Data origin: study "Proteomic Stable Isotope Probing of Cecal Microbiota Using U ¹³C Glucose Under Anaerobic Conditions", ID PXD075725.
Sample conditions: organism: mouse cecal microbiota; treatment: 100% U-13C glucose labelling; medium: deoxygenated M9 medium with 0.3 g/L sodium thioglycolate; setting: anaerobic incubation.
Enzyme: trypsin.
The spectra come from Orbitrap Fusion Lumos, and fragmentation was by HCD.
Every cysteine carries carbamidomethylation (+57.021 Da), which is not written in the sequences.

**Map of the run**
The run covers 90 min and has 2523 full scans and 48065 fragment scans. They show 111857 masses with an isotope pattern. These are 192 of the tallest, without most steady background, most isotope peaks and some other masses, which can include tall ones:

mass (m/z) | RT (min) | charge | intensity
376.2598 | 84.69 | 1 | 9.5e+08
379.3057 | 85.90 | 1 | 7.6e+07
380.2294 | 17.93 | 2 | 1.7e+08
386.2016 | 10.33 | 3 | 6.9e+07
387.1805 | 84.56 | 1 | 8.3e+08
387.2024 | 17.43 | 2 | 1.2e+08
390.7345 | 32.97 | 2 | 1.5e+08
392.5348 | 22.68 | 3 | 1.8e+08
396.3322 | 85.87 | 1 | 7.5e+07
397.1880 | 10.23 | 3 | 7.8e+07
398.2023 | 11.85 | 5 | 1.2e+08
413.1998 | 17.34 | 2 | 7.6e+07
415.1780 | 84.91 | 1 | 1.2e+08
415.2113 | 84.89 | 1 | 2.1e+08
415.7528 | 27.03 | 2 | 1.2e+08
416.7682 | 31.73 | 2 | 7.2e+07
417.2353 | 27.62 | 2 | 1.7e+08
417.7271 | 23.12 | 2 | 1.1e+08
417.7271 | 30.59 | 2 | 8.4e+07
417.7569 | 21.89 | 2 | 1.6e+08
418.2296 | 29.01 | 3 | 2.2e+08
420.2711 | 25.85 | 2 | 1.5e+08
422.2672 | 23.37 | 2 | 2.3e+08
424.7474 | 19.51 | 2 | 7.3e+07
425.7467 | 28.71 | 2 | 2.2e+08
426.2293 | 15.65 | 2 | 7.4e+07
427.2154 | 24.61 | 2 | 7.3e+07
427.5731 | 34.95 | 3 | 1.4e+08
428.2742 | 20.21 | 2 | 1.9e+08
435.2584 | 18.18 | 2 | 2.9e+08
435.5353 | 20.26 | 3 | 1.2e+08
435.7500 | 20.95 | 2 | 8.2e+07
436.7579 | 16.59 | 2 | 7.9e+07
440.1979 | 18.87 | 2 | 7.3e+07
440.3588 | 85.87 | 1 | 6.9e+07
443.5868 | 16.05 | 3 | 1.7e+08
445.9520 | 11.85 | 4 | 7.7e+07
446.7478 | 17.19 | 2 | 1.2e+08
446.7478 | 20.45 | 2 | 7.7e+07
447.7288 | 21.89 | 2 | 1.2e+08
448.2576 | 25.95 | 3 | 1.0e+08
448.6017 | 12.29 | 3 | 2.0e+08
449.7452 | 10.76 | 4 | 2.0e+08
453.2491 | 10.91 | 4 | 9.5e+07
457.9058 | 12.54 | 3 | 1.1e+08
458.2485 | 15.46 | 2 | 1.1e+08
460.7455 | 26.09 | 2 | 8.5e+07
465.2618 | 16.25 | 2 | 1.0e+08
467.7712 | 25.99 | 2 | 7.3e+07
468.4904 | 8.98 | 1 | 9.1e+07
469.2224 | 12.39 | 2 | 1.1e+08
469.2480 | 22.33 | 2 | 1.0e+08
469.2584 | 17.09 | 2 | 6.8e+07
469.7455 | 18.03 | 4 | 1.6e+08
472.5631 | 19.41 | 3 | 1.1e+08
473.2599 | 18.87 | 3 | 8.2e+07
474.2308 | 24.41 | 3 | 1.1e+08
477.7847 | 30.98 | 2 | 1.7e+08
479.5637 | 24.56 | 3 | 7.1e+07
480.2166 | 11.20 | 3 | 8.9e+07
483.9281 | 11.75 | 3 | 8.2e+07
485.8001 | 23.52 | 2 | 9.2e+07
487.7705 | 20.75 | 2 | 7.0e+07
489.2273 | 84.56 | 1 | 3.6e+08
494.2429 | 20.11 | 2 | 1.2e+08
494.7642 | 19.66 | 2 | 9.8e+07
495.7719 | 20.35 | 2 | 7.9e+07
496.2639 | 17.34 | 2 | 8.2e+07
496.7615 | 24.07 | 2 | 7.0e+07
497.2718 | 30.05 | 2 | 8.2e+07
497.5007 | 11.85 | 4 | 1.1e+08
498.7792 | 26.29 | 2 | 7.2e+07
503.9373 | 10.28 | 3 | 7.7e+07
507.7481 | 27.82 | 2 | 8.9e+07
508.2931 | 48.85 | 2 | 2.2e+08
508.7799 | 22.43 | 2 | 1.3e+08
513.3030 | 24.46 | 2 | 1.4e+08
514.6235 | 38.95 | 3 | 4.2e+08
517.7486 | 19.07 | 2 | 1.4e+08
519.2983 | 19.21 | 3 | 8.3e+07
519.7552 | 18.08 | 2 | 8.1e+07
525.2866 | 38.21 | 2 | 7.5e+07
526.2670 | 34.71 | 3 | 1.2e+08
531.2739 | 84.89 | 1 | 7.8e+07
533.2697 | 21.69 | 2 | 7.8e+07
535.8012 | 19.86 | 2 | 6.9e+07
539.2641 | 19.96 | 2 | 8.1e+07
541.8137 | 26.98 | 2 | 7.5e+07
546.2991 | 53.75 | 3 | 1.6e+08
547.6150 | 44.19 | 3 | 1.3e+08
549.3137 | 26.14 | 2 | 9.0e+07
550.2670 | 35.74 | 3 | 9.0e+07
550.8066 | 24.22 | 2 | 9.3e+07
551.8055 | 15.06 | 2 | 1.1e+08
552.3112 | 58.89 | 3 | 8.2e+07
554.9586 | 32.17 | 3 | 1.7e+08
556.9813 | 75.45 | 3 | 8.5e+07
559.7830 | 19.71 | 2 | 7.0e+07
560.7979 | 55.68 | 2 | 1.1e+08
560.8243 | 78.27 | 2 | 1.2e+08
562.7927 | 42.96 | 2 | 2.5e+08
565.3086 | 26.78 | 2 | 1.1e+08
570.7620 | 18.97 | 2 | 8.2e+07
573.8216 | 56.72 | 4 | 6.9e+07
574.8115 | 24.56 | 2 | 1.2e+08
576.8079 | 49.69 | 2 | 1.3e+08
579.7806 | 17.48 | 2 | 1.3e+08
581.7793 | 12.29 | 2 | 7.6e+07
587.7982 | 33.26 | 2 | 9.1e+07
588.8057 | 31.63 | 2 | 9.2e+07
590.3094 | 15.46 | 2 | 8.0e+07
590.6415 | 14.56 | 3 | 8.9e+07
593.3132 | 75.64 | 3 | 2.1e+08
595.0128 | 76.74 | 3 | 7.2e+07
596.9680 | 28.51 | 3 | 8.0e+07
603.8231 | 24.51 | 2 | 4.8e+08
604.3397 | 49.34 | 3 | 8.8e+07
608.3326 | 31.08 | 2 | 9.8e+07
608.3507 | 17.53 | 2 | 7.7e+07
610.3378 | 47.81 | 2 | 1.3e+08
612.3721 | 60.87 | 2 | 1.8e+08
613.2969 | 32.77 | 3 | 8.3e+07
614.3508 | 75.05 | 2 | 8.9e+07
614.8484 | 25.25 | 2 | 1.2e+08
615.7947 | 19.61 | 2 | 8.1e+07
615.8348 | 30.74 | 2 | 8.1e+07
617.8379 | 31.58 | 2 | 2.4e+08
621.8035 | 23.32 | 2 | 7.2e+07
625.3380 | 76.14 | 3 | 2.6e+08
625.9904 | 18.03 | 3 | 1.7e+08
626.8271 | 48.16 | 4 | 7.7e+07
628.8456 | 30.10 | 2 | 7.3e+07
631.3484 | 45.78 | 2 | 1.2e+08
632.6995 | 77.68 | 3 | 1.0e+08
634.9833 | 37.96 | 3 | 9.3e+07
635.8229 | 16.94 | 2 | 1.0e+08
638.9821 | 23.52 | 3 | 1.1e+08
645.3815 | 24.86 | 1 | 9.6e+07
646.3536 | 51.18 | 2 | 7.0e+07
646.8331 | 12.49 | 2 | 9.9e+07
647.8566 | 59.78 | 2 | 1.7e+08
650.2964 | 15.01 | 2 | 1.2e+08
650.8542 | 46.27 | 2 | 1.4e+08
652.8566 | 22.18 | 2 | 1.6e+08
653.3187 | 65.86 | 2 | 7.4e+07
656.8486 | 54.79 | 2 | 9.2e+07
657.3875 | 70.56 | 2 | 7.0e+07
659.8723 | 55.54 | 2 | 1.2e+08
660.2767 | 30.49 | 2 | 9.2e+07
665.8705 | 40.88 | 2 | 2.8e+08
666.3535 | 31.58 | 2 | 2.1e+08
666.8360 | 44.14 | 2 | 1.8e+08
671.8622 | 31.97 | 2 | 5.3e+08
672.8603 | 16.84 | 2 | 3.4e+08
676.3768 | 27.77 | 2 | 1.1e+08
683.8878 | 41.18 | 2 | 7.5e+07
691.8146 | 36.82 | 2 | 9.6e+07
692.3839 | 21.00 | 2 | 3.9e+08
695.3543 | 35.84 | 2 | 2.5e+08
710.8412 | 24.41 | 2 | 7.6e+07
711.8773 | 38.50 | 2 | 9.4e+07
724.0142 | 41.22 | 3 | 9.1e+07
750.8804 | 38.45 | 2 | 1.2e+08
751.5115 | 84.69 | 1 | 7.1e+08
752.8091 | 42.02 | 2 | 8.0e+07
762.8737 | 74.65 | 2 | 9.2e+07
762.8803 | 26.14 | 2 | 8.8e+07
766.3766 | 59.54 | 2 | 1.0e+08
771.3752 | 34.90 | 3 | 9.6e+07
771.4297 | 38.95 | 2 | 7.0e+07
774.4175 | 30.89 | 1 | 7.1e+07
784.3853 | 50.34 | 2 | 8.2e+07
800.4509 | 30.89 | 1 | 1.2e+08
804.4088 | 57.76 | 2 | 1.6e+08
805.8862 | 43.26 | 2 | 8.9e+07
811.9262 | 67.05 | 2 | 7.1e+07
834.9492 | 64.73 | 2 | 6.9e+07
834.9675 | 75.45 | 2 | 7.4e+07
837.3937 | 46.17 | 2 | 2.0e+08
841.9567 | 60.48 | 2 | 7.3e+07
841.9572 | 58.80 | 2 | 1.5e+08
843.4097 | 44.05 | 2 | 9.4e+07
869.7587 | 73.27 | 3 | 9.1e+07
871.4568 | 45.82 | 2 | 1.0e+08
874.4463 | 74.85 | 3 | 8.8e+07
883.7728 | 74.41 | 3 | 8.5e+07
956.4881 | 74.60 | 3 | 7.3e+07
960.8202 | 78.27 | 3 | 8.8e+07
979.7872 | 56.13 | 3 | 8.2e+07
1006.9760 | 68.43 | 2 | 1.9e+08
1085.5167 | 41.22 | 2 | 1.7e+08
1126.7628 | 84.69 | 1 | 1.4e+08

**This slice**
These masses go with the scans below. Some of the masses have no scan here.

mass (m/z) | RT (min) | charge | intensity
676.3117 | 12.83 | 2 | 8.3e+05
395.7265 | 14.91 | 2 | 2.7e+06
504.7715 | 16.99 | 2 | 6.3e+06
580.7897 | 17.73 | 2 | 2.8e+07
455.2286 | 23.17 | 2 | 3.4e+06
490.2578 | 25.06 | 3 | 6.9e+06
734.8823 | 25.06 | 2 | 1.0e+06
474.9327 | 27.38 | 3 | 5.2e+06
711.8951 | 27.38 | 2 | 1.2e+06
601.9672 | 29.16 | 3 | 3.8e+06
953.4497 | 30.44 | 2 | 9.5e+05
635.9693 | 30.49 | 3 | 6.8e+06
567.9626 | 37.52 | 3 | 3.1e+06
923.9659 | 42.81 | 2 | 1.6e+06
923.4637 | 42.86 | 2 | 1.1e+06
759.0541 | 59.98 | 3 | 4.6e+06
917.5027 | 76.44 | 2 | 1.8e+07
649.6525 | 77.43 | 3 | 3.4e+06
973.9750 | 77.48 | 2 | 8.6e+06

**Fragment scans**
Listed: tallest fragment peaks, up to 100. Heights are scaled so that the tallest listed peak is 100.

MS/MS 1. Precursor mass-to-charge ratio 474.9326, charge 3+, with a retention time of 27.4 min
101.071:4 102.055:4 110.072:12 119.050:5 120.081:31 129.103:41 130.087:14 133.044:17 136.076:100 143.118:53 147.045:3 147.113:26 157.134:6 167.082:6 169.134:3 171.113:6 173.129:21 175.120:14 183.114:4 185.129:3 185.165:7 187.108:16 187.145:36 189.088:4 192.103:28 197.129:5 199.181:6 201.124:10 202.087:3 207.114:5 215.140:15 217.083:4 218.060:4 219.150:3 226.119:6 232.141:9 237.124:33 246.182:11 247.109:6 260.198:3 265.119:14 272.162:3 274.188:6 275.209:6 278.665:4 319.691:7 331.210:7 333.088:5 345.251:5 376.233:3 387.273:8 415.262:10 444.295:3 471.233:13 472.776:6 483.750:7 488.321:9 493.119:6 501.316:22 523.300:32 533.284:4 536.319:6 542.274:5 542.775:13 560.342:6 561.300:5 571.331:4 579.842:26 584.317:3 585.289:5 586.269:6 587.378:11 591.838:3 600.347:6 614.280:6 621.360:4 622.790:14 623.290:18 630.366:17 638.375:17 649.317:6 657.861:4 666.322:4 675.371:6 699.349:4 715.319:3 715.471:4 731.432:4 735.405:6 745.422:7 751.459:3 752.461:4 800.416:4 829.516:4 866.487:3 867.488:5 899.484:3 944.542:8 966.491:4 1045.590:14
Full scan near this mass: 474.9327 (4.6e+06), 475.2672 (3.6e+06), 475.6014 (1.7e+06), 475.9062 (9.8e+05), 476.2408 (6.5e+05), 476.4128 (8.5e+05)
Matched peaks:
| m/z | ion |
|---|---|
| 147.113 | y1 |
| 246.182 | y2 |
| 345.251 | y3 |
| 173.129 | y3++ |
| 587.378 | y5 |
| 715.471 | y6 |
| 829.516 | y7 |
| 415.262 | y7++ |
| 944.542 | y8 |
| 472.776 | y8++ |
| 1045.590 | y9 |
| 523.300 | y9++ |
| 579.842 | y10++ |
| 630.366 | y11++ |
| 265.119 | b2 |
| 129.103 | y1-H2O |
| 130.087 | y1-NH3 |
| 571.331 | y10-NH3++ |
| 621.360 | y11-H2O++ |
| 247.109 | b2-H2O |
| 237.124 | a2 |
| 102.055 | imm(E) |
| 136.076 | imm(Y) |
Ranking: {"YTITDNKIEVVK": 0.99}

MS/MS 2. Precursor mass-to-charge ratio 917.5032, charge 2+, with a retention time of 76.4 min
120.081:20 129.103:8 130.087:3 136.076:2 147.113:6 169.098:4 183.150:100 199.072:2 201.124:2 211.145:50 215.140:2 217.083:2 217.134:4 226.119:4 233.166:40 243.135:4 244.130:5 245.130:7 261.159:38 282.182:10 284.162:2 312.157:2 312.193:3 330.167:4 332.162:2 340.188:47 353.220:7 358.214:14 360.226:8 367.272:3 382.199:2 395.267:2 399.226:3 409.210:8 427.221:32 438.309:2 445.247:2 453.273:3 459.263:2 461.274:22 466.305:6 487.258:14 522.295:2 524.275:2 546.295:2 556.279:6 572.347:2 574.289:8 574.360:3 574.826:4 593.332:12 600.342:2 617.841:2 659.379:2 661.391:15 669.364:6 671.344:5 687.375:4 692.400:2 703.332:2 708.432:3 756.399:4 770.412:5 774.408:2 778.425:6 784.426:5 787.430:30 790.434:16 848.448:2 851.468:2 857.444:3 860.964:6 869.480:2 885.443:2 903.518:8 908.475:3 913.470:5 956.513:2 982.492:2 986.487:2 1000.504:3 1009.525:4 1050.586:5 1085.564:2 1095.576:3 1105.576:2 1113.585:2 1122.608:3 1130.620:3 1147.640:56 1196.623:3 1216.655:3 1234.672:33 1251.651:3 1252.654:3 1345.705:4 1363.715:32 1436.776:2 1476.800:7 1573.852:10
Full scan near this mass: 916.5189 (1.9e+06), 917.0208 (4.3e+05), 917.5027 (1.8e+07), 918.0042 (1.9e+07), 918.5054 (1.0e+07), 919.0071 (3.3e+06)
Matched peaks:
| m/z | ion |
|---|---|
| 147.113 | y1 |
| 360.226 | y3 |
| 461.274 | y4 |
| 574.360 | y5 |
| 661.391 | y6 |
| 790.434 | y7 |
| 903.518 | y8 |
| 1050.586 | y9 |
| 1147.640 | y10 |
| 1234.672 | y11 |
| 617.841 | y11++ |
| 1363.715 | y12 |
| 1476.800 | y13 |
| 787.430 | y14++ |
| 860.964 | y15++ |
| 261.159 | b2 |
| 358.214 | b3 |
| 600.342 | b5 |
| 687.375 | b6 |
| 784.426 | b7 |
| 1573.852 | b14 |
| 129.103 | y1-H2O |
| 130.087 | y1-NH3 |
| 244.130 | y2-NH3 |
| 1130.620 | y10-NH3 |
| 1216.655 | y11-H2O |
| 1345.705 | y12-H2O |
| 778.425 | y14-H2O++ |
| 669.364 | b6-H2O |
| 233.166 | a2 |
| 572.347 | a5 |
| 659.379 | a6 |
| 183.150 | int(PI-CO) |
| 199.072 | int(ES-H2O) |
| 201.124 | int(SI) |
| 211.145 | int(PI) |
| 215.140 | int(IT) |
| 217.083 | int(ES) |
| 217.134 | int(FP-CO) |
| 243.135 | int(IE) |
| 245.130 | int(FP) |
| 312.157 | int(IES-H2O) |
| 330.167 | int(IES) |
| 332.162 | int(SPF) |
| 340.188 | int(PIE) |
| 427.221 | int(PIES) |
| 445.247 | int(SPFI) |
| 487.258 | int(FPIE) |
| 524.275 | int(PIESP) |
| 574.289 | int(PFIES) |
| 671.344 | int(PIESPF) |
| 120.081 | imm(F) |
Ranking: {"IFPIESPFIESITVNK": 0.99}

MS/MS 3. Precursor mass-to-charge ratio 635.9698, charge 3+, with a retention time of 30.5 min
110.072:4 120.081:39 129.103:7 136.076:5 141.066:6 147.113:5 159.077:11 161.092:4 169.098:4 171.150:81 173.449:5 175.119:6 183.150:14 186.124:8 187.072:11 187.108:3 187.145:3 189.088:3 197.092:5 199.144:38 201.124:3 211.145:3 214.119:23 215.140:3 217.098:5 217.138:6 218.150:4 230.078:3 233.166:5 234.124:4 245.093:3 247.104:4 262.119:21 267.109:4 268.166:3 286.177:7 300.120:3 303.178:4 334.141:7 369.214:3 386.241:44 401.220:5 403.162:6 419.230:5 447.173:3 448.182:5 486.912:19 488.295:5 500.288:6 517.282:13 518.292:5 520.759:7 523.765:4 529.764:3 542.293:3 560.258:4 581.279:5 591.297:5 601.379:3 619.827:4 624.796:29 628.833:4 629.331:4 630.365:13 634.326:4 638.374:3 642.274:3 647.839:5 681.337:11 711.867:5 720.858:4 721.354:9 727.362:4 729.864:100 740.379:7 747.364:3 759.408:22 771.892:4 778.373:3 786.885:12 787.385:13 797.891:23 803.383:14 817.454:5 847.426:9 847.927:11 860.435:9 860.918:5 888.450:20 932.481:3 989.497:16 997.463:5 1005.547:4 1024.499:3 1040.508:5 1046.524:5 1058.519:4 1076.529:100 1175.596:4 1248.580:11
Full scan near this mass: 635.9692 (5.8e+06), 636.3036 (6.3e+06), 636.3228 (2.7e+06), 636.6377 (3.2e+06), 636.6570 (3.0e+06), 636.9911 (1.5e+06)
Matched peaks:
| m/z | ion |
|---|---|
| 175.119 | y1 |
| 303.178 | y2 |
| 488.295 | y4 |
| 601.379 | y5 |
| 817.454 | y7 |
| 932.481 | y8 |
| 1046.524 | y9 |
| 523.765 | y9++ |
| 581.279 | y10++ |
| 1248.580 | y11 |
| 624.796 | y11++ |
| 681.337 | y12++ |
| 729.864 | y13++ |
| 786.885 | y14++ |
| 187.072 | b2 |
| 334.141 | b3 |
| 448.182 | b4 |
| 720.858 | y13-H2O++ |
| 721.354 | y13-NH3++ |
| 778.373 | y14-NH3++ |
| 159.077 | a2 |
| 642.274 | int(PISDND) |
| 120.081 | imm(F) |
| 787.385 | y14++ 13C |
Ranking: {"GEFNPISDNDSELGKQR": 0.99}

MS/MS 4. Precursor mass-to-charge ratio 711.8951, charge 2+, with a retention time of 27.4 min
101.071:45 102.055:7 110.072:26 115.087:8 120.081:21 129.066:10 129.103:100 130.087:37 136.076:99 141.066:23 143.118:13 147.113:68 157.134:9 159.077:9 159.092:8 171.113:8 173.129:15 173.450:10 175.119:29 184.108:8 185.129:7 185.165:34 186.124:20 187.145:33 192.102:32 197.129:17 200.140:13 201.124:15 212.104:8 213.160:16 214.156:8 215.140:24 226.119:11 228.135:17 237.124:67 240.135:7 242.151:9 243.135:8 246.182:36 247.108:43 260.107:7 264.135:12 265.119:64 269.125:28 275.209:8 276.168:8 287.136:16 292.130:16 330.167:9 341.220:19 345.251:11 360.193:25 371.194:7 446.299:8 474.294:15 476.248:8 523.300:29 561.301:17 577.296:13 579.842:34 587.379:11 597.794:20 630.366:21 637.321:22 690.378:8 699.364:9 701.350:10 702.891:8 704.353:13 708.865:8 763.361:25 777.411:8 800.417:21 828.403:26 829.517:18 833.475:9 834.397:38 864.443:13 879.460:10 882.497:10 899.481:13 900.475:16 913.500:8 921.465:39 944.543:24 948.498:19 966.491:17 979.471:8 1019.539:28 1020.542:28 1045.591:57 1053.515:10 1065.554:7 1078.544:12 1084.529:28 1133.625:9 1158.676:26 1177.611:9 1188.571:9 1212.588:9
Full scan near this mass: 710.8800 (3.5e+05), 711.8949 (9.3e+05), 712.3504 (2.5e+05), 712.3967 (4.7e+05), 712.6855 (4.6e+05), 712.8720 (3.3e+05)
Same neutral mass as scan 1, in a different charge state and at about the same time. Recurring here: scan 1's y3, y5, y7, y8, y9, y9++, y10++ and y11++.
Matched peaks:
| m/z | ion |
|---|---|
| 147.113 | y1 |
| 246.182 | y2 |
| 345.251 | y3 |
| 474.294 | y4 |
| 587.379 | y5 |
| 829.517 | y7 |
| 944.543 | y8 |
| 1045.591 | y9 |
| 523.300 | y9++ |
| 1158.676 | y10 |
| 579.842 | y10++ |
| 630.366 | y11++ |
| 265.119 | b2 |
| 1078.544 | b9 |
| 1177.611 | b10 |
| 129.103 | y1-H2O |
| 130.087 | y1-NH3 |
| 247.108 | b2-H2O |
| 360.193 | b3-H2O |
| 237.124 | a2 |
| 702.891 | prec-H2O++ |
| 330.167 | int(ITD) |
| 102.055 | imm(E) |
| 136.076 | imm(Y) |
Ranking: {"YTITDNKIEVVK": 0.99}

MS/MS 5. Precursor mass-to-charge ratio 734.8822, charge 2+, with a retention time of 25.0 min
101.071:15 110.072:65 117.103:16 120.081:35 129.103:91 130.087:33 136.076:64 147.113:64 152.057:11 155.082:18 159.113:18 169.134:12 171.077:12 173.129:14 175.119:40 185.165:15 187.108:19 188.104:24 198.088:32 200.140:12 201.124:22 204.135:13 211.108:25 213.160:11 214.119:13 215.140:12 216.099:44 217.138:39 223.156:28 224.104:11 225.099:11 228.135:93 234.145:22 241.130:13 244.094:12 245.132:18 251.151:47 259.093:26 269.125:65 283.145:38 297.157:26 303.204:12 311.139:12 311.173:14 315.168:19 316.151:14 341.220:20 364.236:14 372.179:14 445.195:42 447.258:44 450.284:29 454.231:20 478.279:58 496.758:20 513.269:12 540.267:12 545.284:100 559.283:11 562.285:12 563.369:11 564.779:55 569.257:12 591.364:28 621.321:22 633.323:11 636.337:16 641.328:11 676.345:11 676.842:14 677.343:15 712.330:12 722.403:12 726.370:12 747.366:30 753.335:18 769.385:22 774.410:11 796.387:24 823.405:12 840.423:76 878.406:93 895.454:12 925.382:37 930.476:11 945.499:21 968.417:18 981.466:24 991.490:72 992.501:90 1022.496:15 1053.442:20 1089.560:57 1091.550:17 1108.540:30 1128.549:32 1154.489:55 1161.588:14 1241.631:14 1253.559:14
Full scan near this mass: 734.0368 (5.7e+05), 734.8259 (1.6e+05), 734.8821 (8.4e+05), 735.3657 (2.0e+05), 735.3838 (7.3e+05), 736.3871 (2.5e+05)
Matched peaks:
| m/z | ion |
|---|---|
| 147.113 | y1 |
| 303.204 | y3 |
| 447.258 | y5 |
| 562.285 | y6 |
| 633.323 | y7 |
| 747.366 | y8 |
| 878.406 | y9 |
| 991.490 | y10 |
| 1128.549 | y11 |
| 564.779 | y11++ |
| 1241.631 | y12 |
| 621.321 | y12++ |
| 228.135 | b2 |
| 341.220 | b3 |
| 478.279 | b4 |
| 591.364 | b5 |
| 722.403 | b6 |
| 540.267 | b10++ |
| 129.103 | y1-H2O |
| 130.087 | y1-NH3 |
| 676.345 | y13-H2O++ |
| 676.842 | y13-NH3++ |
| 211.108 | b2-NH3 |
| 200.140 | a2 |
| 450.284 | a4 |
| 563.369 | a5 |
| 726.370 | prec-NH3++ |
| 244.094 | int(ADG) |
| 364.236 | int(LHI) |
| 101.071 | imm(Q) |
| 110.072 | imm(H) |
| 677.343 | y13-NH3++ 13C |
| 992.501 | y10 13C |
Ranking: {"VQLHIMNADGSGVK": 0.99}

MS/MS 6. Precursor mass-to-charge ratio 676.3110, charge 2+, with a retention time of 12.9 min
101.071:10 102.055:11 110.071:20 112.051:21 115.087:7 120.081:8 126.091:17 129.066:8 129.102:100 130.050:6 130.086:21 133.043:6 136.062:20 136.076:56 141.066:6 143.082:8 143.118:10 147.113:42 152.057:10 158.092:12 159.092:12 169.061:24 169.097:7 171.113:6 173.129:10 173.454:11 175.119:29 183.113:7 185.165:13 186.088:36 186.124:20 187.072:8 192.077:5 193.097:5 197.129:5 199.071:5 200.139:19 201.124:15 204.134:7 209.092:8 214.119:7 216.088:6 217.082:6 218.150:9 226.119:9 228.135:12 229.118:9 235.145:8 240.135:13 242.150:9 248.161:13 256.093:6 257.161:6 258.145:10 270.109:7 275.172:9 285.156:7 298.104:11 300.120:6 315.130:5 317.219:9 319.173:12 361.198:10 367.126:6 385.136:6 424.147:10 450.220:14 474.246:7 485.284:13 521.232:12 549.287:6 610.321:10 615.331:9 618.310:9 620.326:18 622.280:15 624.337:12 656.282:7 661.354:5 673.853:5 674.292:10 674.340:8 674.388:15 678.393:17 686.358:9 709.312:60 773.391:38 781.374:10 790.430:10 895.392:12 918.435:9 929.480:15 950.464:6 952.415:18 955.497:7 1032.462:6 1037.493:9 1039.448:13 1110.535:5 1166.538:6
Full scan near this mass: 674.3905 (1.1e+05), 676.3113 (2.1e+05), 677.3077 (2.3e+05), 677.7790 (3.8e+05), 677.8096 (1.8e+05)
Matched peaks:
| m/z | ion |
|---|---|
| 147.113 | y1 |
| 248.161 | y2 |
| 450.220 | y4 |
| 549.287 | y5 |
| 620.326 | y6 |
| 790.430 | y8 |
| 950.464 | y9 |
| 1037.493 | y10 |
| 1166.538 | y11 |
| 186.088 | b2 |
| 315.130 | b3 |
| 129.102 | y1-H2O |
| 130.086 | y1-NH3 |
| 169.061 | b2-NH3 |
| 298.104 | b3-NH3 |
| 385.136 | b4-NH3 |
| 158.092 | a2 |
| 240.135 | int(AVS-H2O) |
| 242.150 | int(GIA) |
| 258.145 | int(AVS) |
| 101.071 | imm(Q) |
| 102.055 | imm(E) |
| 133.043 | imm(C(cam)) |
Ranking: {"GQESCGIAVSDTK": 0.99}

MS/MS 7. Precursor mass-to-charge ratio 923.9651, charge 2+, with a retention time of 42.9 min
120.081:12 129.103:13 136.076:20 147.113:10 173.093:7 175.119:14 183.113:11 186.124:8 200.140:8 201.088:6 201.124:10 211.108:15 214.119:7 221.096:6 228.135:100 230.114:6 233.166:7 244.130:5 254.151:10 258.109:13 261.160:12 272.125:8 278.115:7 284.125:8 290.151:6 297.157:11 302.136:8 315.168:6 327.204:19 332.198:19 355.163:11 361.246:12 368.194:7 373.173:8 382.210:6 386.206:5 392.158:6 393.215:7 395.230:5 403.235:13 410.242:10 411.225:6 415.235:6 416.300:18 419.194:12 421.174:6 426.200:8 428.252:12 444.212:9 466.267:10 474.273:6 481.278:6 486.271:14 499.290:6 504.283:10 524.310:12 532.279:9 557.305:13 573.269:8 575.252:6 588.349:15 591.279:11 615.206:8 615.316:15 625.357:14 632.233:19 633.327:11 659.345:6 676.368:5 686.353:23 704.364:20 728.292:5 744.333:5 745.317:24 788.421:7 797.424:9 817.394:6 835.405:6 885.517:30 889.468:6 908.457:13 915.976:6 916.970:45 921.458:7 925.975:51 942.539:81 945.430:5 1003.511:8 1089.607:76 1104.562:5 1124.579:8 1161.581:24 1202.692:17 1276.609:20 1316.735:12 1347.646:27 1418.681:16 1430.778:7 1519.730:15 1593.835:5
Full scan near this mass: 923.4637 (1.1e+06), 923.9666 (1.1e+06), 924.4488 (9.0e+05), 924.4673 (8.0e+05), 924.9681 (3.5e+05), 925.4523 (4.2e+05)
Matched peaks:
| m/z | ion |
|---|---|
| 147.113 | y1 |
| 361.246 | y3 |
| 524.310 | y4 |
| 625.357 | y5 |
| 788.421 | y6 |
| 889.468 | y7 |
| 1003.511 | y8 |
| 1104.562 | y9 |
| 1161.581 | y10 |
| 1276.609 | y11 |
| 1347.646 | y12 |
| 1418.681 | y13 |
| 1519.730 | y14 |
| 228.135 | b2 |
| 327.204 | b3 |
| 428.252 | b4 |
| 499.290 | b5 |
| 129.103 | y1-H2O |
| 211.108 | b2-NH3 |
| 410.242 | b4-H2O |
| 411.225 | b4-NH3 |
| 481.278 | b5-H2O |
| 200.140 | a2 |
| 244.130 | int(TAA) |
| 258.109 | int(AAD) |
| 297.157 | int(NVT-H2O) |
| 315.168 | int(NVT) |
| 386.206 | int(NVTA) |
| 136.076 | imm(Y) |
Ranking: {"LNVTAADGTNTYTYTIK via the M+1 peak": 0.99}

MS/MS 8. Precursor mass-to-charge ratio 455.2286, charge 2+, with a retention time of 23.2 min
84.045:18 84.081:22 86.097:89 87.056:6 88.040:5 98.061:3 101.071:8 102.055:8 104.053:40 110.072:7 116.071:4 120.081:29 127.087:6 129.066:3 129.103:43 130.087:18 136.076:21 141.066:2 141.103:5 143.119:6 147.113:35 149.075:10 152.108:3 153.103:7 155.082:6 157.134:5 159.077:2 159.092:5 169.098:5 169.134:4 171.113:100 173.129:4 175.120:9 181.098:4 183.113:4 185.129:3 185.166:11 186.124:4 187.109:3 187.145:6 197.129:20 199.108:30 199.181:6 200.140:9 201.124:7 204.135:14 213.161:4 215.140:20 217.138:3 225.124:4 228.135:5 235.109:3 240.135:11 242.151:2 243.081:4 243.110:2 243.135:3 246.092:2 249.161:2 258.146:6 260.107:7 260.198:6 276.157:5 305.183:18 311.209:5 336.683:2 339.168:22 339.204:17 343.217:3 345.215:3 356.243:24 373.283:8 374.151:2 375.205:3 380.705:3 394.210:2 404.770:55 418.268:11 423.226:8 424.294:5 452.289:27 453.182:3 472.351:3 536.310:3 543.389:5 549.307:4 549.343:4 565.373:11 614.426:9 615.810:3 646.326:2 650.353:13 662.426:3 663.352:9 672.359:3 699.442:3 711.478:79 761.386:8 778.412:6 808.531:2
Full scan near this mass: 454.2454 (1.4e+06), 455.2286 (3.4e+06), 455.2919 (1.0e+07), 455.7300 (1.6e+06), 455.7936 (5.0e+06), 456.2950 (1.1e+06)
Matched peaks:
| m/z | ion |
|---|---|
| 147.113 | y1 |
| 276.157 | y2 |
| 423.226 | y3 |
| 536.310 | y4 |
| 650.353 | y5 |
| 778.412 | y6 |
| 260.107 | b2 |
| 374.151 | b3 |
| 129.103 | y1-H2O |
| 130.087 | y1-NH3 |
| 258.146 | y2-H2O |
| 761.386 | y6-NH3 |
| 380.705 | y6-H2O++ |
| 243.081 | b2-NH3 |
| 375.205 | int(NLF) |
| 84.045 | imm(E-H2O) |
| 84.081 | imm(K-NH3) |
| 86.097 | imm(L/I) |
| 87.056 | imm(N) |
| 101.071 | imm(Q) |
| 102.055 | imm(E) |
| 104.053 | imm(M) |
| 120.081 | imm(F) |
Ranking: {"MQNLFEK": 0.90}
Another precursor seems to contribute: TPPAAVLLK/2 at m/z 455.29, with b2 199.108, y2 260.198, y3 373.283, y4 472.351, y5 543.389, y6 614.426, y7 711.478, y8 808.531

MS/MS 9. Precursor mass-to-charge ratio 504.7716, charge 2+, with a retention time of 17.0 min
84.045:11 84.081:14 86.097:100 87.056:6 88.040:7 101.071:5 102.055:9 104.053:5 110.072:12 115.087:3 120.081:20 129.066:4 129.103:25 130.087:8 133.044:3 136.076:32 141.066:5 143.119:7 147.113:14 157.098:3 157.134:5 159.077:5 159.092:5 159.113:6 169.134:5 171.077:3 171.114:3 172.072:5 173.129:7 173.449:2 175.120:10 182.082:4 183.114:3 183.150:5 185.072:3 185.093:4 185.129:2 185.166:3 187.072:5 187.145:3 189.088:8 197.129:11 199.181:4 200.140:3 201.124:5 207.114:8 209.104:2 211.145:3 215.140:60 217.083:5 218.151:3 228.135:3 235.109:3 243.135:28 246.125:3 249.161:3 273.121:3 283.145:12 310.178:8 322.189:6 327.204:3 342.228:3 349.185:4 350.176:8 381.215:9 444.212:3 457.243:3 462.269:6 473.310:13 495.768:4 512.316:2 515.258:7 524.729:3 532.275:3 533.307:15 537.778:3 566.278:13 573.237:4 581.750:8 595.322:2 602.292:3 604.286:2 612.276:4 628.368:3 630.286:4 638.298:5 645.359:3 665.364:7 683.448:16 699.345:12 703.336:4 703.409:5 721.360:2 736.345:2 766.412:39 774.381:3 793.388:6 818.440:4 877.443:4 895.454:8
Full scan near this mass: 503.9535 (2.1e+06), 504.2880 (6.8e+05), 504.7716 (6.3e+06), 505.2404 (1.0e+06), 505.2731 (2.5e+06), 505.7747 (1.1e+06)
Matched peaks:
| m/z | ion |
|---|---|
| 147.113 | y1 |
| 310.178 | y2 |
| 381.215 | y3 |
| 665.364 | y6 |
| 766.412 | y7 |
| 895.454 | y8 |
| 243.135 | b2 |
| 129.103 | y1-H2O |
| 130.087 | y1-NH3 |
| 877.443 | y8-H2O |
| 215.140 | a2 |
| 495.768 | prec-H2O++ |
| 273.121 | int(TGN) |
| 84.045 | imm(E-H2O) |
| 84.081 | imm(K-NH3) |
| 86.097 | imm(L/I) |
| 87.056 | imm(N) |
| 102.055 | imm(E) |
| 136.076 | imm(Y) |
Ranking: {"LETGNIAYK": 0.99}

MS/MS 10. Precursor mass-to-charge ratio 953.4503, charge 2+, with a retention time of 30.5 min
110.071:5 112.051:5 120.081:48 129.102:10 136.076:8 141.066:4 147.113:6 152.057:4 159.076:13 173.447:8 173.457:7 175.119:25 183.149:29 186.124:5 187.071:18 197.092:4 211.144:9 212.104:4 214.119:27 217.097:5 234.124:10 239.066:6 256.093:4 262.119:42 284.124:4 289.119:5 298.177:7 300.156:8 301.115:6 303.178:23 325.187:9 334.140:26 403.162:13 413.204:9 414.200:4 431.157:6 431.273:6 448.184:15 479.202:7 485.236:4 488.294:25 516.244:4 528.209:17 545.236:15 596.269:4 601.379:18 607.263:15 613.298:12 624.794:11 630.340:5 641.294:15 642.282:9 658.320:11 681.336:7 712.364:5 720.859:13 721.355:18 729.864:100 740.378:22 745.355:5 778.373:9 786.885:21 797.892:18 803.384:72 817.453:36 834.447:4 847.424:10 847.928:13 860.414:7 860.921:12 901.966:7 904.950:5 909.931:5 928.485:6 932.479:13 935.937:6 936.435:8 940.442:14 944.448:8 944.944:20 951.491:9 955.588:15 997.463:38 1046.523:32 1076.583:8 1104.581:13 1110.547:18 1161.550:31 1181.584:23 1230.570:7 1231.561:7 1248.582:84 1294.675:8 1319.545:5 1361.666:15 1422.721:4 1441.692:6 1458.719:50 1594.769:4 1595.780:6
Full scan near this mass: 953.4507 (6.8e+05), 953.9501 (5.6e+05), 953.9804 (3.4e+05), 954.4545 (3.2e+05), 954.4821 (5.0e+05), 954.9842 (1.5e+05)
Same neutral mass as scan 3, in a different charge state and at about the same time. The peaks in common include that scan's y7, y8, y9, y11, y11++, y12++, y13++ and y14++.
Matched peaks:
| m/z | ion |
|---|---|
| 175.119 | y1 |
| 303.178 | y2 |
| 431.273 | y3 |
| 488.294 | y4 |
| 601.379 | y5 |
| 817.453 | y7 |
| 932.479 | y8 |
| 1046.523 | y9 |
| 1161.550 | y10 |
| 1248.582 | y11 |
| 624.794 | y11++ |
| 1361.666 | y12 |
| 681.336 | y12++ |
| 1458.719 | y13 |
| 729.864 | y13++ |
| 786.885 | y14++ |
| 860.414 | y15++ |
| 187.071 | b2 |
| 334.140 | b3 |
| 448.184 | b4 |
| 545.236 | b5 |
| 658.320 | b6 |
| 745.355 | b7 |
| 1230.570 | y11-H2O |
| 1231.561 | y11-NH3 |
| 1441.692 | y13-NH3 |
| 720.859 | y13-H2O++ |
| 721.355 | y13-NH3++ |
| 778.373 | y14-NH3++ |
| 431.157 | b4-NH3 |
| 528.209 | b5-NH3 |
| 641.294 | b6-NH3 |
| 159.076 | a2 |
| 944.448 | prec-H2O++ |
| 944.944 | prec-NH3++ |
| 183.149 | int(PI-CO) |
| 186.124 | int(GK) |
| 211.144 | int(PI) |
| 212.104 | int(NP) |
| 234.124 | int(FN-CO) |
| 262.119 | int(FN) |
| 298.177 | int(PIS) |
| 300.156 | int(ELG) |
| 325.187 | int(NPI) |
| 413.204 | int(PISD) |
| 120.081 | imm(F) |
| 860.921 | y15++ 13C |
Ranking: {"GEFNPISDNDSELGKQR": 0.99}

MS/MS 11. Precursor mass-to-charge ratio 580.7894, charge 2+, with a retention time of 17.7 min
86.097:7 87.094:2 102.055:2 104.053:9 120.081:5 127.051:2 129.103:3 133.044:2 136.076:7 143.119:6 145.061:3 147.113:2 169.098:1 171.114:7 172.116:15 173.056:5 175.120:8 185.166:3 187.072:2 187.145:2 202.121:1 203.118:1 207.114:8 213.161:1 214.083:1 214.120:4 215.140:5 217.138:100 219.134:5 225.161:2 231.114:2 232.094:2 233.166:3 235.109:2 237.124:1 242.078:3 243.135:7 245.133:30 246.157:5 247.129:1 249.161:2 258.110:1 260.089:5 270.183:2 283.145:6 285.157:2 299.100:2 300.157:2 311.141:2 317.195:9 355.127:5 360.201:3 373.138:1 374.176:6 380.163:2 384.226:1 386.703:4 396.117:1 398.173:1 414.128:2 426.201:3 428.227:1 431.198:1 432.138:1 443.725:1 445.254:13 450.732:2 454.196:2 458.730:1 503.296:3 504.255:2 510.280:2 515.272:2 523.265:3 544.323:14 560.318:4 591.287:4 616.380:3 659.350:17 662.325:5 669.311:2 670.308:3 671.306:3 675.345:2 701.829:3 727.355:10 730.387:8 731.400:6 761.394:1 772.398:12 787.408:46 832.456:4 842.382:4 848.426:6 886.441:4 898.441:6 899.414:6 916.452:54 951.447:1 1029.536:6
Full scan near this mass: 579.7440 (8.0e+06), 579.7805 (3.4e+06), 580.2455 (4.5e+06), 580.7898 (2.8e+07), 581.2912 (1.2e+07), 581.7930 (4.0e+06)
Matched peaks:
| m/z | ion |
|---|---|
| 175.120 | y1 |
| 246.157 | y2 |
| 317.195 | y3 |
| 445.254 | y4 |
| 544.323 | y5 |
| 659.350 | y6 |
| 730.387 | y7 |
| 787.408 | y8 |
| 916.452 | y9 |
| 458.730 | y9++ |
| 1029.536 | y10 |
| 515.272 | y10++ |
| 245.133 | b2 |
| 374.176 | b3 |
| 431.198 | b4 |
| 428.227 | y4-NH3 |
| 898.441 | y9-H2O |
| 217.138 | a2 |
| 187.072 | int(EG) |
| 215.140 | int(LE-CO) |
| 243.135 | int(LE) |
| 258.110 | int(EGA) |
| 300.157 | int(LEG) |
| 373.138 | int(EGAD) |
| 86.097 | imm(L/I) |
| 102.055 | imm(E) |
| 104.053 | imm(M) |
Ranking: {"MLEGADVQAAR": 0.99}
Another precursor seems to contribute: DGSGDFGYNAR/2 at m/z 579.74, with b2 173.056, b3 260.089, y3 360.201, b5 432.138, y4 523.265, y6 727.355, y7 842.382

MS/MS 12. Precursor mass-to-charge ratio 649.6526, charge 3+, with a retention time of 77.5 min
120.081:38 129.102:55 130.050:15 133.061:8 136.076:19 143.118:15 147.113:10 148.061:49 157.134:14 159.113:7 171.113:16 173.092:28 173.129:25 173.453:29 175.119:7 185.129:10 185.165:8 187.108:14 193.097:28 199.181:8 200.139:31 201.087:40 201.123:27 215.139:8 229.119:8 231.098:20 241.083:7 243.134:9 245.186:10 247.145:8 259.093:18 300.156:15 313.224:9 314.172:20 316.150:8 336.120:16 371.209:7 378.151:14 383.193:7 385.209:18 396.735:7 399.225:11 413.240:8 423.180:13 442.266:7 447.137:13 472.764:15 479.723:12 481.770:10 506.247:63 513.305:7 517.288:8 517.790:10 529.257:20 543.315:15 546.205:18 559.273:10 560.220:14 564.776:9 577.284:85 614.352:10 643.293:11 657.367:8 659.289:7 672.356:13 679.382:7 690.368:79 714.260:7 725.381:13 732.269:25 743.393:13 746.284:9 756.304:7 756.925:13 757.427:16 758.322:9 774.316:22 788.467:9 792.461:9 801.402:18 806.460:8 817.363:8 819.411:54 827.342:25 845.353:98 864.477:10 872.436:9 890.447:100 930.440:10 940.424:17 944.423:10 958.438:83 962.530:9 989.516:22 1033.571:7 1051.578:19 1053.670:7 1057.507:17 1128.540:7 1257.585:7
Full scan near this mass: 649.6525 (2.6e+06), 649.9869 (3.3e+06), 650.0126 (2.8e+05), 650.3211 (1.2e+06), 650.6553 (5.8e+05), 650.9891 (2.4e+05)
Matched peaks:
| m/z | ion |
|---|---|
| 148.061 | y1 |
| 378.151 | y3 |
| 506.247 | y4 |
| 577.284 | y5 |
| 690.368 | y6 |
| 819.411 | y7 |
| 890.447 | y8 |
| 989.516 | y9 |
| 201.123 | b2 |
| 316.150 | b3 |
| 560.220 | b5 |
| 659.289 | b6 |
| 774.316 | b7 |
| 845.353 | b8 |
| 958.438 | b9 |
| 1057.507 | b10 |
| 1128.540 | b11 |
| 1257.585 | b12 |
| 130.050 | y1-H2O |
| 259.093 | y2-H2O |
| 559.273 | y5-H2O |
| 672.356 | y6-H2O |
| 801.402 | y7-H2O |
| 872.436 | y8-H2O |
| 756.304 | b7-H2O |
| 827.342 | b8-H2O |
| 940.424 | b9-H2O |
| 173.129 | a2 |
| 817.363 | a8 |
| 930.440 | a9 |
| 143.118 | int(VA-CO) |
| 157.134 | int(AL-CO) |
| 171.113 | int(VA) |
| 173.092 | int(AE-CO) |
| 185.129 | int(AL) |
| 200.139 | int(AK) |
| 201.087 | int(AE) |
| 215.139 | int(EL-CO) |
| 229.119 | int(EV) |
| 231.098 | int(TE) |
| 243.134 | int(EL) |
| 300.156 | int(DAL) |
| 313.224 | int(LAK) |
| 314.172 | int(AEL) |
| 385.209 | int(AELA) |
| 399.225 | int(VDAL) |
| 413.240 | int(LVAE) |
| 442.266 | int(ELAK) |
| 447.137 | int(SDDE) |
Ranking: {"ISDDEVDALVAELAKTEE": 0.99}

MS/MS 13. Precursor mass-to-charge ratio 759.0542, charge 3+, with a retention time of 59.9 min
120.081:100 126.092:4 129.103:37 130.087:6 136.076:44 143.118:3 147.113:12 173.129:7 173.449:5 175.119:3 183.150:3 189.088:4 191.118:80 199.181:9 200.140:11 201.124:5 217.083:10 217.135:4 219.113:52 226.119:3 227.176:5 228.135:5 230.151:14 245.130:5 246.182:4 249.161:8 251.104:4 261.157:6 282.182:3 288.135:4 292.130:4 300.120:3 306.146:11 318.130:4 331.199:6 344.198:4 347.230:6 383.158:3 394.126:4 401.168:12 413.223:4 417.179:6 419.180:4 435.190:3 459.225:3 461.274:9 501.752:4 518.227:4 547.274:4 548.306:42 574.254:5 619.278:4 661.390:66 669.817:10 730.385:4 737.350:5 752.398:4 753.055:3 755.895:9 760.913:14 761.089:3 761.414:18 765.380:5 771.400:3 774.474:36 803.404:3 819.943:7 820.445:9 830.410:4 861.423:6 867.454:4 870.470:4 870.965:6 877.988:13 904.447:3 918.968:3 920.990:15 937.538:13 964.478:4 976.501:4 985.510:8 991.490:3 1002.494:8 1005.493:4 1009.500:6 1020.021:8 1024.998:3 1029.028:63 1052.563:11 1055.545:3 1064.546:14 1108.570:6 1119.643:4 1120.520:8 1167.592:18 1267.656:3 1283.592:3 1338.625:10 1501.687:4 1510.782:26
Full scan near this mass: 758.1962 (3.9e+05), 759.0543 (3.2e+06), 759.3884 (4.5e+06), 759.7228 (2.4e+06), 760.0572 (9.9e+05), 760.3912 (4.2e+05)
Matched peaks:
| m/z | ion |
|---|---|
| 147.113 | y1 |
| 246.182 | y2 |
| 347.230 | y3 |
| 461.274 | y4 |
| 548.306 | y5 |
| 661.390 | y6 |
| 331.199 | y6++ |
| 774.474 | y7 |
| 937.538 | y8 |
| 1052.563 | y9 |
| 1167.592 | y10 |
| 1510.782 | y13 |
| 755.895 | y13++ |
| 819.943 | y14++ |
| 870.470 | y15++ |
| 920.990 | y16++ |
| 985.510 | y17++ |
| 1029.028 | y18++ |
| 1064.546 | y19++ |
| 219.113 | b2 |
| 306.146 | b3 |
| 435.190 | b4 |
| 765.380 | b7 |
| 1009.500 | b9 |
| 1108.570 | b10 |
| 1338.625 | b12 |
| 669.817 | b12++ |
| 1501.687 | b13 |
| 129.103 | y1-H2O |
| 130.087 | y1-NH3 |
| 976.501 | y17-H2O++ |
| 1020.021 | y18-H2O++ |
| 1055.545 | y19-H2O++ |
| 288.135 | b3-H2O |
| 417.179 | b4-H2O |
| 518.227 | b5-H2O |
| 619.278 | b6-H2O |
| 991.490 | b9-H2O |
| 191.118 | a2 |
| 753.055 | prec-H2O+++ |
| 173.129 | int(LS-CO) |
| 189.088 | int(SE-CO) |
| 199.181 | int(LL-CO) |
| 201.124 | int(LS) |
| 217.083 | int(SE) |
| 217.135 | int(PF-CO) |
| 227.176 | int(LL) |
| 230.151 | int(TK) |
| 245.130 | int(PF) |
| 300.120 | int(SET-H2O) |
| 318.130 | int(SET) |
| 344.198 | int(PFV) |
| 394.126 | int(DDY) |
| 419.180 | int(SETT) |
| 459.225 | int(PFVD) |
| 574.254 | int(PFVDD) |
| 120.081 | imm(F) |
| 136.076 | imm(Y) |
| 820.445 | y14++ 13C |
| 870.965 | y15++ 13C |
Ranking: {"FASETTKPFVDDYLLSNTVK": 0.99}

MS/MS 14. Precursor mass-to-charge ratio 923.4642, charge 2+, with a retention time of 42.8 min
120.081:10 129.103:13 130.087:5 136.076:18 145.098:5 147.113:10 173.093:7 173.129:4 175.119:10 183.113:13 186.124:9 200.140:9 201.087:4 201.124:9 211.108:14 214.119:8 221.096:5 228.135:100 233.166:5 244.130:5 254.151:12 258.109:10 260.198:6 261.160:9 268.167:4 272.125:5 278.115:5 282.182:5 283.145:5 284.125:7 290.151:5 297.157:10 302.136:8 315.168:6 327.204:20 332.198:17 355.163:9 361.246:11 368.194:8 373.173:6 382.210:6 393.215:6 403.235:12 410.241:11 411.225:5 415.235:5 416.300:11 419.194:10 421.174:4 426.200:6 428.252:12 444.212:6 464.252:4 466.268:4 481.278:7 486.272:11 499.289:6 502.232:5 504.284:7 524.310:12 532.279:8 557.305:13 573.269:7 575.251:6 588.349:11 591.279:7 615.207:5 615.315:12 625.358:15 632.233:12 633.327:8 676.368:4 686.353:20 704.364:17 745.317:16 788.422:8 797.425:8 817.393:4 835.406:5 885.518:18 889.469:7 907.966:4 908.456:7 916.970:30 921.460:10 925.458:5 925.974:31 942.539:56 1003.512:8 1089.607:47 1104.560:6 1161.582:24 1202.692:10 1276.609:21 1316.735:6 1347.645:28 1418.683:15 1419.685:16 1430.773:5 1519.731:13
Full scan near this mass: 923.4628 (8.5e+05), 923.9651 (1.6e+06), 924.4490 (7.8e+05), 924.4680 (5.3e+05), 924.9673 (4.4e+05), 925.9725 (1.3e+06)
Matched peaks:
| m/z | ion |
|---|---|
| 147.113 | y1 |
| 260.198 | y2 |
| 361.246 | y3 |
| 524.310 | y4 |
| 625.358 | y5 |
| 788.422 | y6 |
| 889.469 | y7 |
| 1003.512 | y8 |
| 1104.560 | y9 |
| 1161.582 | y10 |
| 1276.609 | y11 |
| 1347.645 | y12 |
| 1418.683 | y13 |
| 1519.731 | y14 |
| 228.135 | b2 |
| 327.204 | b3 |
| 428.252 | b4 |
| 499.289 | b5 |
| 129.103 | y1-H2O |
| 130.087 | y1-NH3 |
| 211.108 | b2-NH3 |
| 410.241 | b4-H2O |
| 411.225 | b4-NH3 |
| 481.278 | b5-H2O |
| 200.140 | a2 |
| 244.130 | int(TAA) |
| 258.109 | int(AAD) |
| 297.157 | int(NVT-H2O) |
| 315.168 | int(NVT) |
| 136.076 | imm(Y) |
| 1419.685 | y13 13C |
Ranking: {"LNVTAADGTNTYTYTIK": 0.99}

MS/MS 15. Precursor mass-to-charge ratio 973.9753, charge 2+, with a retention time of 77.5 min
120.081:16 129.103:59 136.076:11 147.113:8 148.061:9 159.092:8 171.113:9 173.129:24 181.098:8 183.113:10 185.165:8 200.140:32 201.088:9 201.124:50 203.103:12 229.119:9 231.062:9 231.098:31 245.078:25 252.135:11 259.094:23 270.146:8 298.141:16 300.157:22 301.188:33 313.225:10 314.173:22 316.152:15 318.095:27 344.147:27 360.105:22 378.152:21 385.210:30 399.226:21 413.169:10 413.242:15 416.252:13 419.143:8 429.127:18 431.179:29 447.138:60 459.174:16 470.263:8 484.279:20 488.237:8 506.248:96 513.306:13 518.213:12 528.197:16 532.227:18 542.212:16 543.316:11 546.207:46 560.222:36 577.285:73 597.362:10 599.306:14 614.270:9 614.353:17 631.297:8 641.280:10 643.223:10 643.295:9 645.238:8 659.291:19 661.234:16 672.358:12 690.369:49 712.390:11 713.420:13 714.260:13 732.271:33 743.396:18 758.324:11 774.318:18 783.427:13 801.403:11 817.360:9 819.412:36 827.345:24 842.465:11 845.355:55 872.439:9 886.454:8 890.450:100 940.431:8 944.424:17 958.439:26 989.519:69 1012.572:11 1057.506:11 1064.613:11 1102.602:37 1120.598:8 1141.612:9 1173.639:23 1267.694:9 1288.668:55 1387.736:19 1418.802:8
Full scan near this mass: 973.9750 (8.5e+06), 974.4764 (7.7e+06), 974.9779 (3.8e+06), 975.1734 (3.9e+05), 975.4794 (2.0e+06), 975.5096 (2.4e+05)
Same neutral mass as scan 12, in a different charge state and at about the same time. Recurring here: scan 12's y1, y3, y4, y5, y6, y7, y8 and y9.
Matched peaks:
| m/z | ion |
|---|---|
| 148.061 | y1 |
| 378.152 | y3 |
| 506.248 | y4 |
| 577.285 | y5 |
| 690.369 | y6 |
| 819.412 | y7 |
| 890.450 | y8 |
| 989.519 | y9 |
| 1102.602 | y10 |
| 1173.639 | y11 |
| 1288.668 | y12 |
| 1387.736 | y13 |
| 201.124 | b2 |
| 316.152 | b3 |
| 431.179 | b4 |
| 560.222 | b5 |
| 659.291 | b6 |
| 774.318 | b7 |
| 845.355 | b8 |
| 958.439 | b9 |
| 1057.506 | b10 |
| 259.094 | y2-H2O |
| 488.237 | y4-H2O |
| 672.358 | y6-H2O |
| 801.403 | y7-H2O |
| 872.439 | y8-H2O |
| 183.113 | b2-H2O |
| 298.141 | b3-H2O |
| 413.169 | b4-H2O |
| 542.212 | b5-H2O |
| 641.280 | b6-H2O |
| 827.345 | b8-H2O |
| 940.431 | b9-H2O |
| 173.129 | a2 |
| 532.227 | a5 |
| 631.297 | a6 |
| 817.360 | a8 |
| 171.113 | int(VA) |
| 200.140 | int(AK) |
| 201.088 | int(AE) |
| 203.103 | int(TE-CO) |
| 229.119 | int(EV) |
| 231.062 | int(DD) |
| 231.098 | int(TE) |
| 245.078 | int(DE) |
| 300.157 | int(DAL) |
| 301.188 | int(AKT) |
| 313.225 | int(LAK) |
| 314.173 | int(AEL) |
| 318.095 | int(SDD) |
| 344.147 | int(DEV) |
| 360.105 | int(DDE) |
| 385.210 | int(AELA) |
| 399.226 | int(VDAL) |
| 413.242 | int(LVAE) |
| 447.138 | int(SDDE) |
| 459.174 | int(DDEV) |
Ranking: {"ISDDEVDALVAELAKTEE": 0.99}

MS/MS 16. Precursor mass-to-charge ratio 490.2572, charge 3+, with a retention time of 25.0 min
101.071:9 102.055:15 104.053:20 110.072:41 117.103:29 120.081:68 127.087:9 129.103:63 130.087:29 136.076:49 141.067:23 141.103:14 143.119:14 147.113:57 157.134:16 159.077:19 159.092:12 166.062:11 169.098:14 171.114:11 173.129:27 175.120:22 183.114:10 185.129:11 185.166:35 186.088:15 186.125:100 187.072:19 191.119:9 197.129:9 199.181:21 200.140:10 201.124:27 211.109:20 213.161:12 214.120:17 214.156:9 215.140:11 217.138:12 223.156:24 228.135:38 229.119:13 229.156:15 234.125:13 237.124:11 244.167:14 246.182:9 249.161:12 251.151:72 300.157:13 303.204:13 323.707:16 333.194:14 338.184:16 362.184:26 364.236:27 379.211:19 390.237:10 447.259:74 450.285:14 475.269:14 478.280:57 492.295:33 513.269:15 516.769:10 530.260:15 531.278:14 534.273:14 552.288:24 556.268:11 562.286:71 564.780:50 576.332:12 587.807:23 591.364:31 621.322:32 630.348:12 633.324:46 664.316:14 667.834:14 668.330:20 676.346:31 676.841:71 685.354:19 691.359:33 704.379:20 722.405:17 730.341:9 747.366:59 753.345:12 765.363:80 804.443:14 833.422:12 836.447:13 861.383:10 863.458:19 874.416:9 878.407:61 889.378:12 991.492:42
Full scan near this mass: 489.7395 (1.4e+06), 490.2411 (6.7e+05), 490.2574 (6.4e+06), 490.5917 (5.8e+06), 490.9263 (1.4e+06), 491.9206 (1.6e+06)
Same neutral mass as scan 5, in a different charge state and at about the same time. Shared peaks include scan 5's y5, y6, y7, y8, y9, y10, y11++ and y12++.
Matched peaks:
| m/z | ion |
|---|---|
| 147.113 | y1 |
| 246.182 | y2 |
| 303.204 | y3 |
| 390.237 | y4 |
| 447.259 | y5 |
| 562.286 | y6 |
| 633.324 | y7 |
| 747.366 | y8 |
| 878.407 | y9 |
| 991.492 | y10 |
| 564.780 | y11++ |
| 621.322 | y12++ |
| 685.354 | y13++ |
| 228.135 | b2 |
| 478.280 | b4 |
| 591.364 | b5 |
| 722.405 | b6 |
| 836.447 | b7 |
| 129.103 | y1-H2O |
| 130.087 | y1-NH3 |
| 229.156 | y2-NH3 |
| 730.341 | y8-NH3 |
| 861.383 | y9-NH3 |
| 556.268 | y11-NH3++ |
| 676.346 | y13-H2O++ |
| 676.841 | y13-NH3++ |
| 211.109 | b2-NH3 |
| 200.140 | a2 |
| 450.285 | a4 |
| 159.077 | int(AD-CO) |
| 186.088 | int(NA) |
| 187.072 | int(AD) |
| 223.156 | int(LH-CO) |
| 251.151 | int(LH) |
| 364.236 | int(LHI) |
| 379.211 | int(QLH) |
| 492.295 | int(QLHI) |
| 101.071 | imm(Q) |
| 104.053 | imm(M) |
| 110.072 | imm(H) |
Ranking: {"VQLHIMNADGSGVK": 0.99}

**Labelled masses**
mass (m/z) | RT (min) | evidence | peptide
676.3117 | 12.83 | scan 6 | GQESCGIAVSDTK
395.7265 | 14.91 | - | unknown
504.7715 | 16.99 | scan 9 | LETGNIAYK
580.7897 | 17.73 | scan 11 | MLEGADVQAAR
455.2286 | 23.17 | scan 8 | MQNLFEK
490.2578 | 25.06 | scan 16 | VQLHIMNADGSGVK
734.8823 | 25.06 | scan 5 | VQLHIMNADGSGVK
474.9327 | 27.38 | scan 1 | YTITDNKIEVVK
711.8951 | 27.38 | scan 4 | YTITDNKIEVVK
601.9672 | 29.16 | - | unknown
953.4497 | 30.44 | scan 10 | GEFNPISDNDSELGKQR
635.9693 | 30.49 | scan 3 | GEFNPISDNDSELGKQR
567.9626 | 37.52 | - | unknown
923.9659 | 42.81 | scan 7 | LNVTAADGTNTYTYTIK via the M+1 peak
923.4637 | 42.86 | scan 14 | LNVTAADGTNTYTYTIK
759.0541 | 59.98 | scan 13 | FASETTKPFVDDYLLSNTVK
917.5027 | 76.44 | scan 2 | IFPIESPFIESITVNK
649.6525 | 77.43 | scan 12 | ISDDEVDALVAELAKTEE
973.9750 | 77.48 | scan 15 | ISDDEVDALVAELAKTEE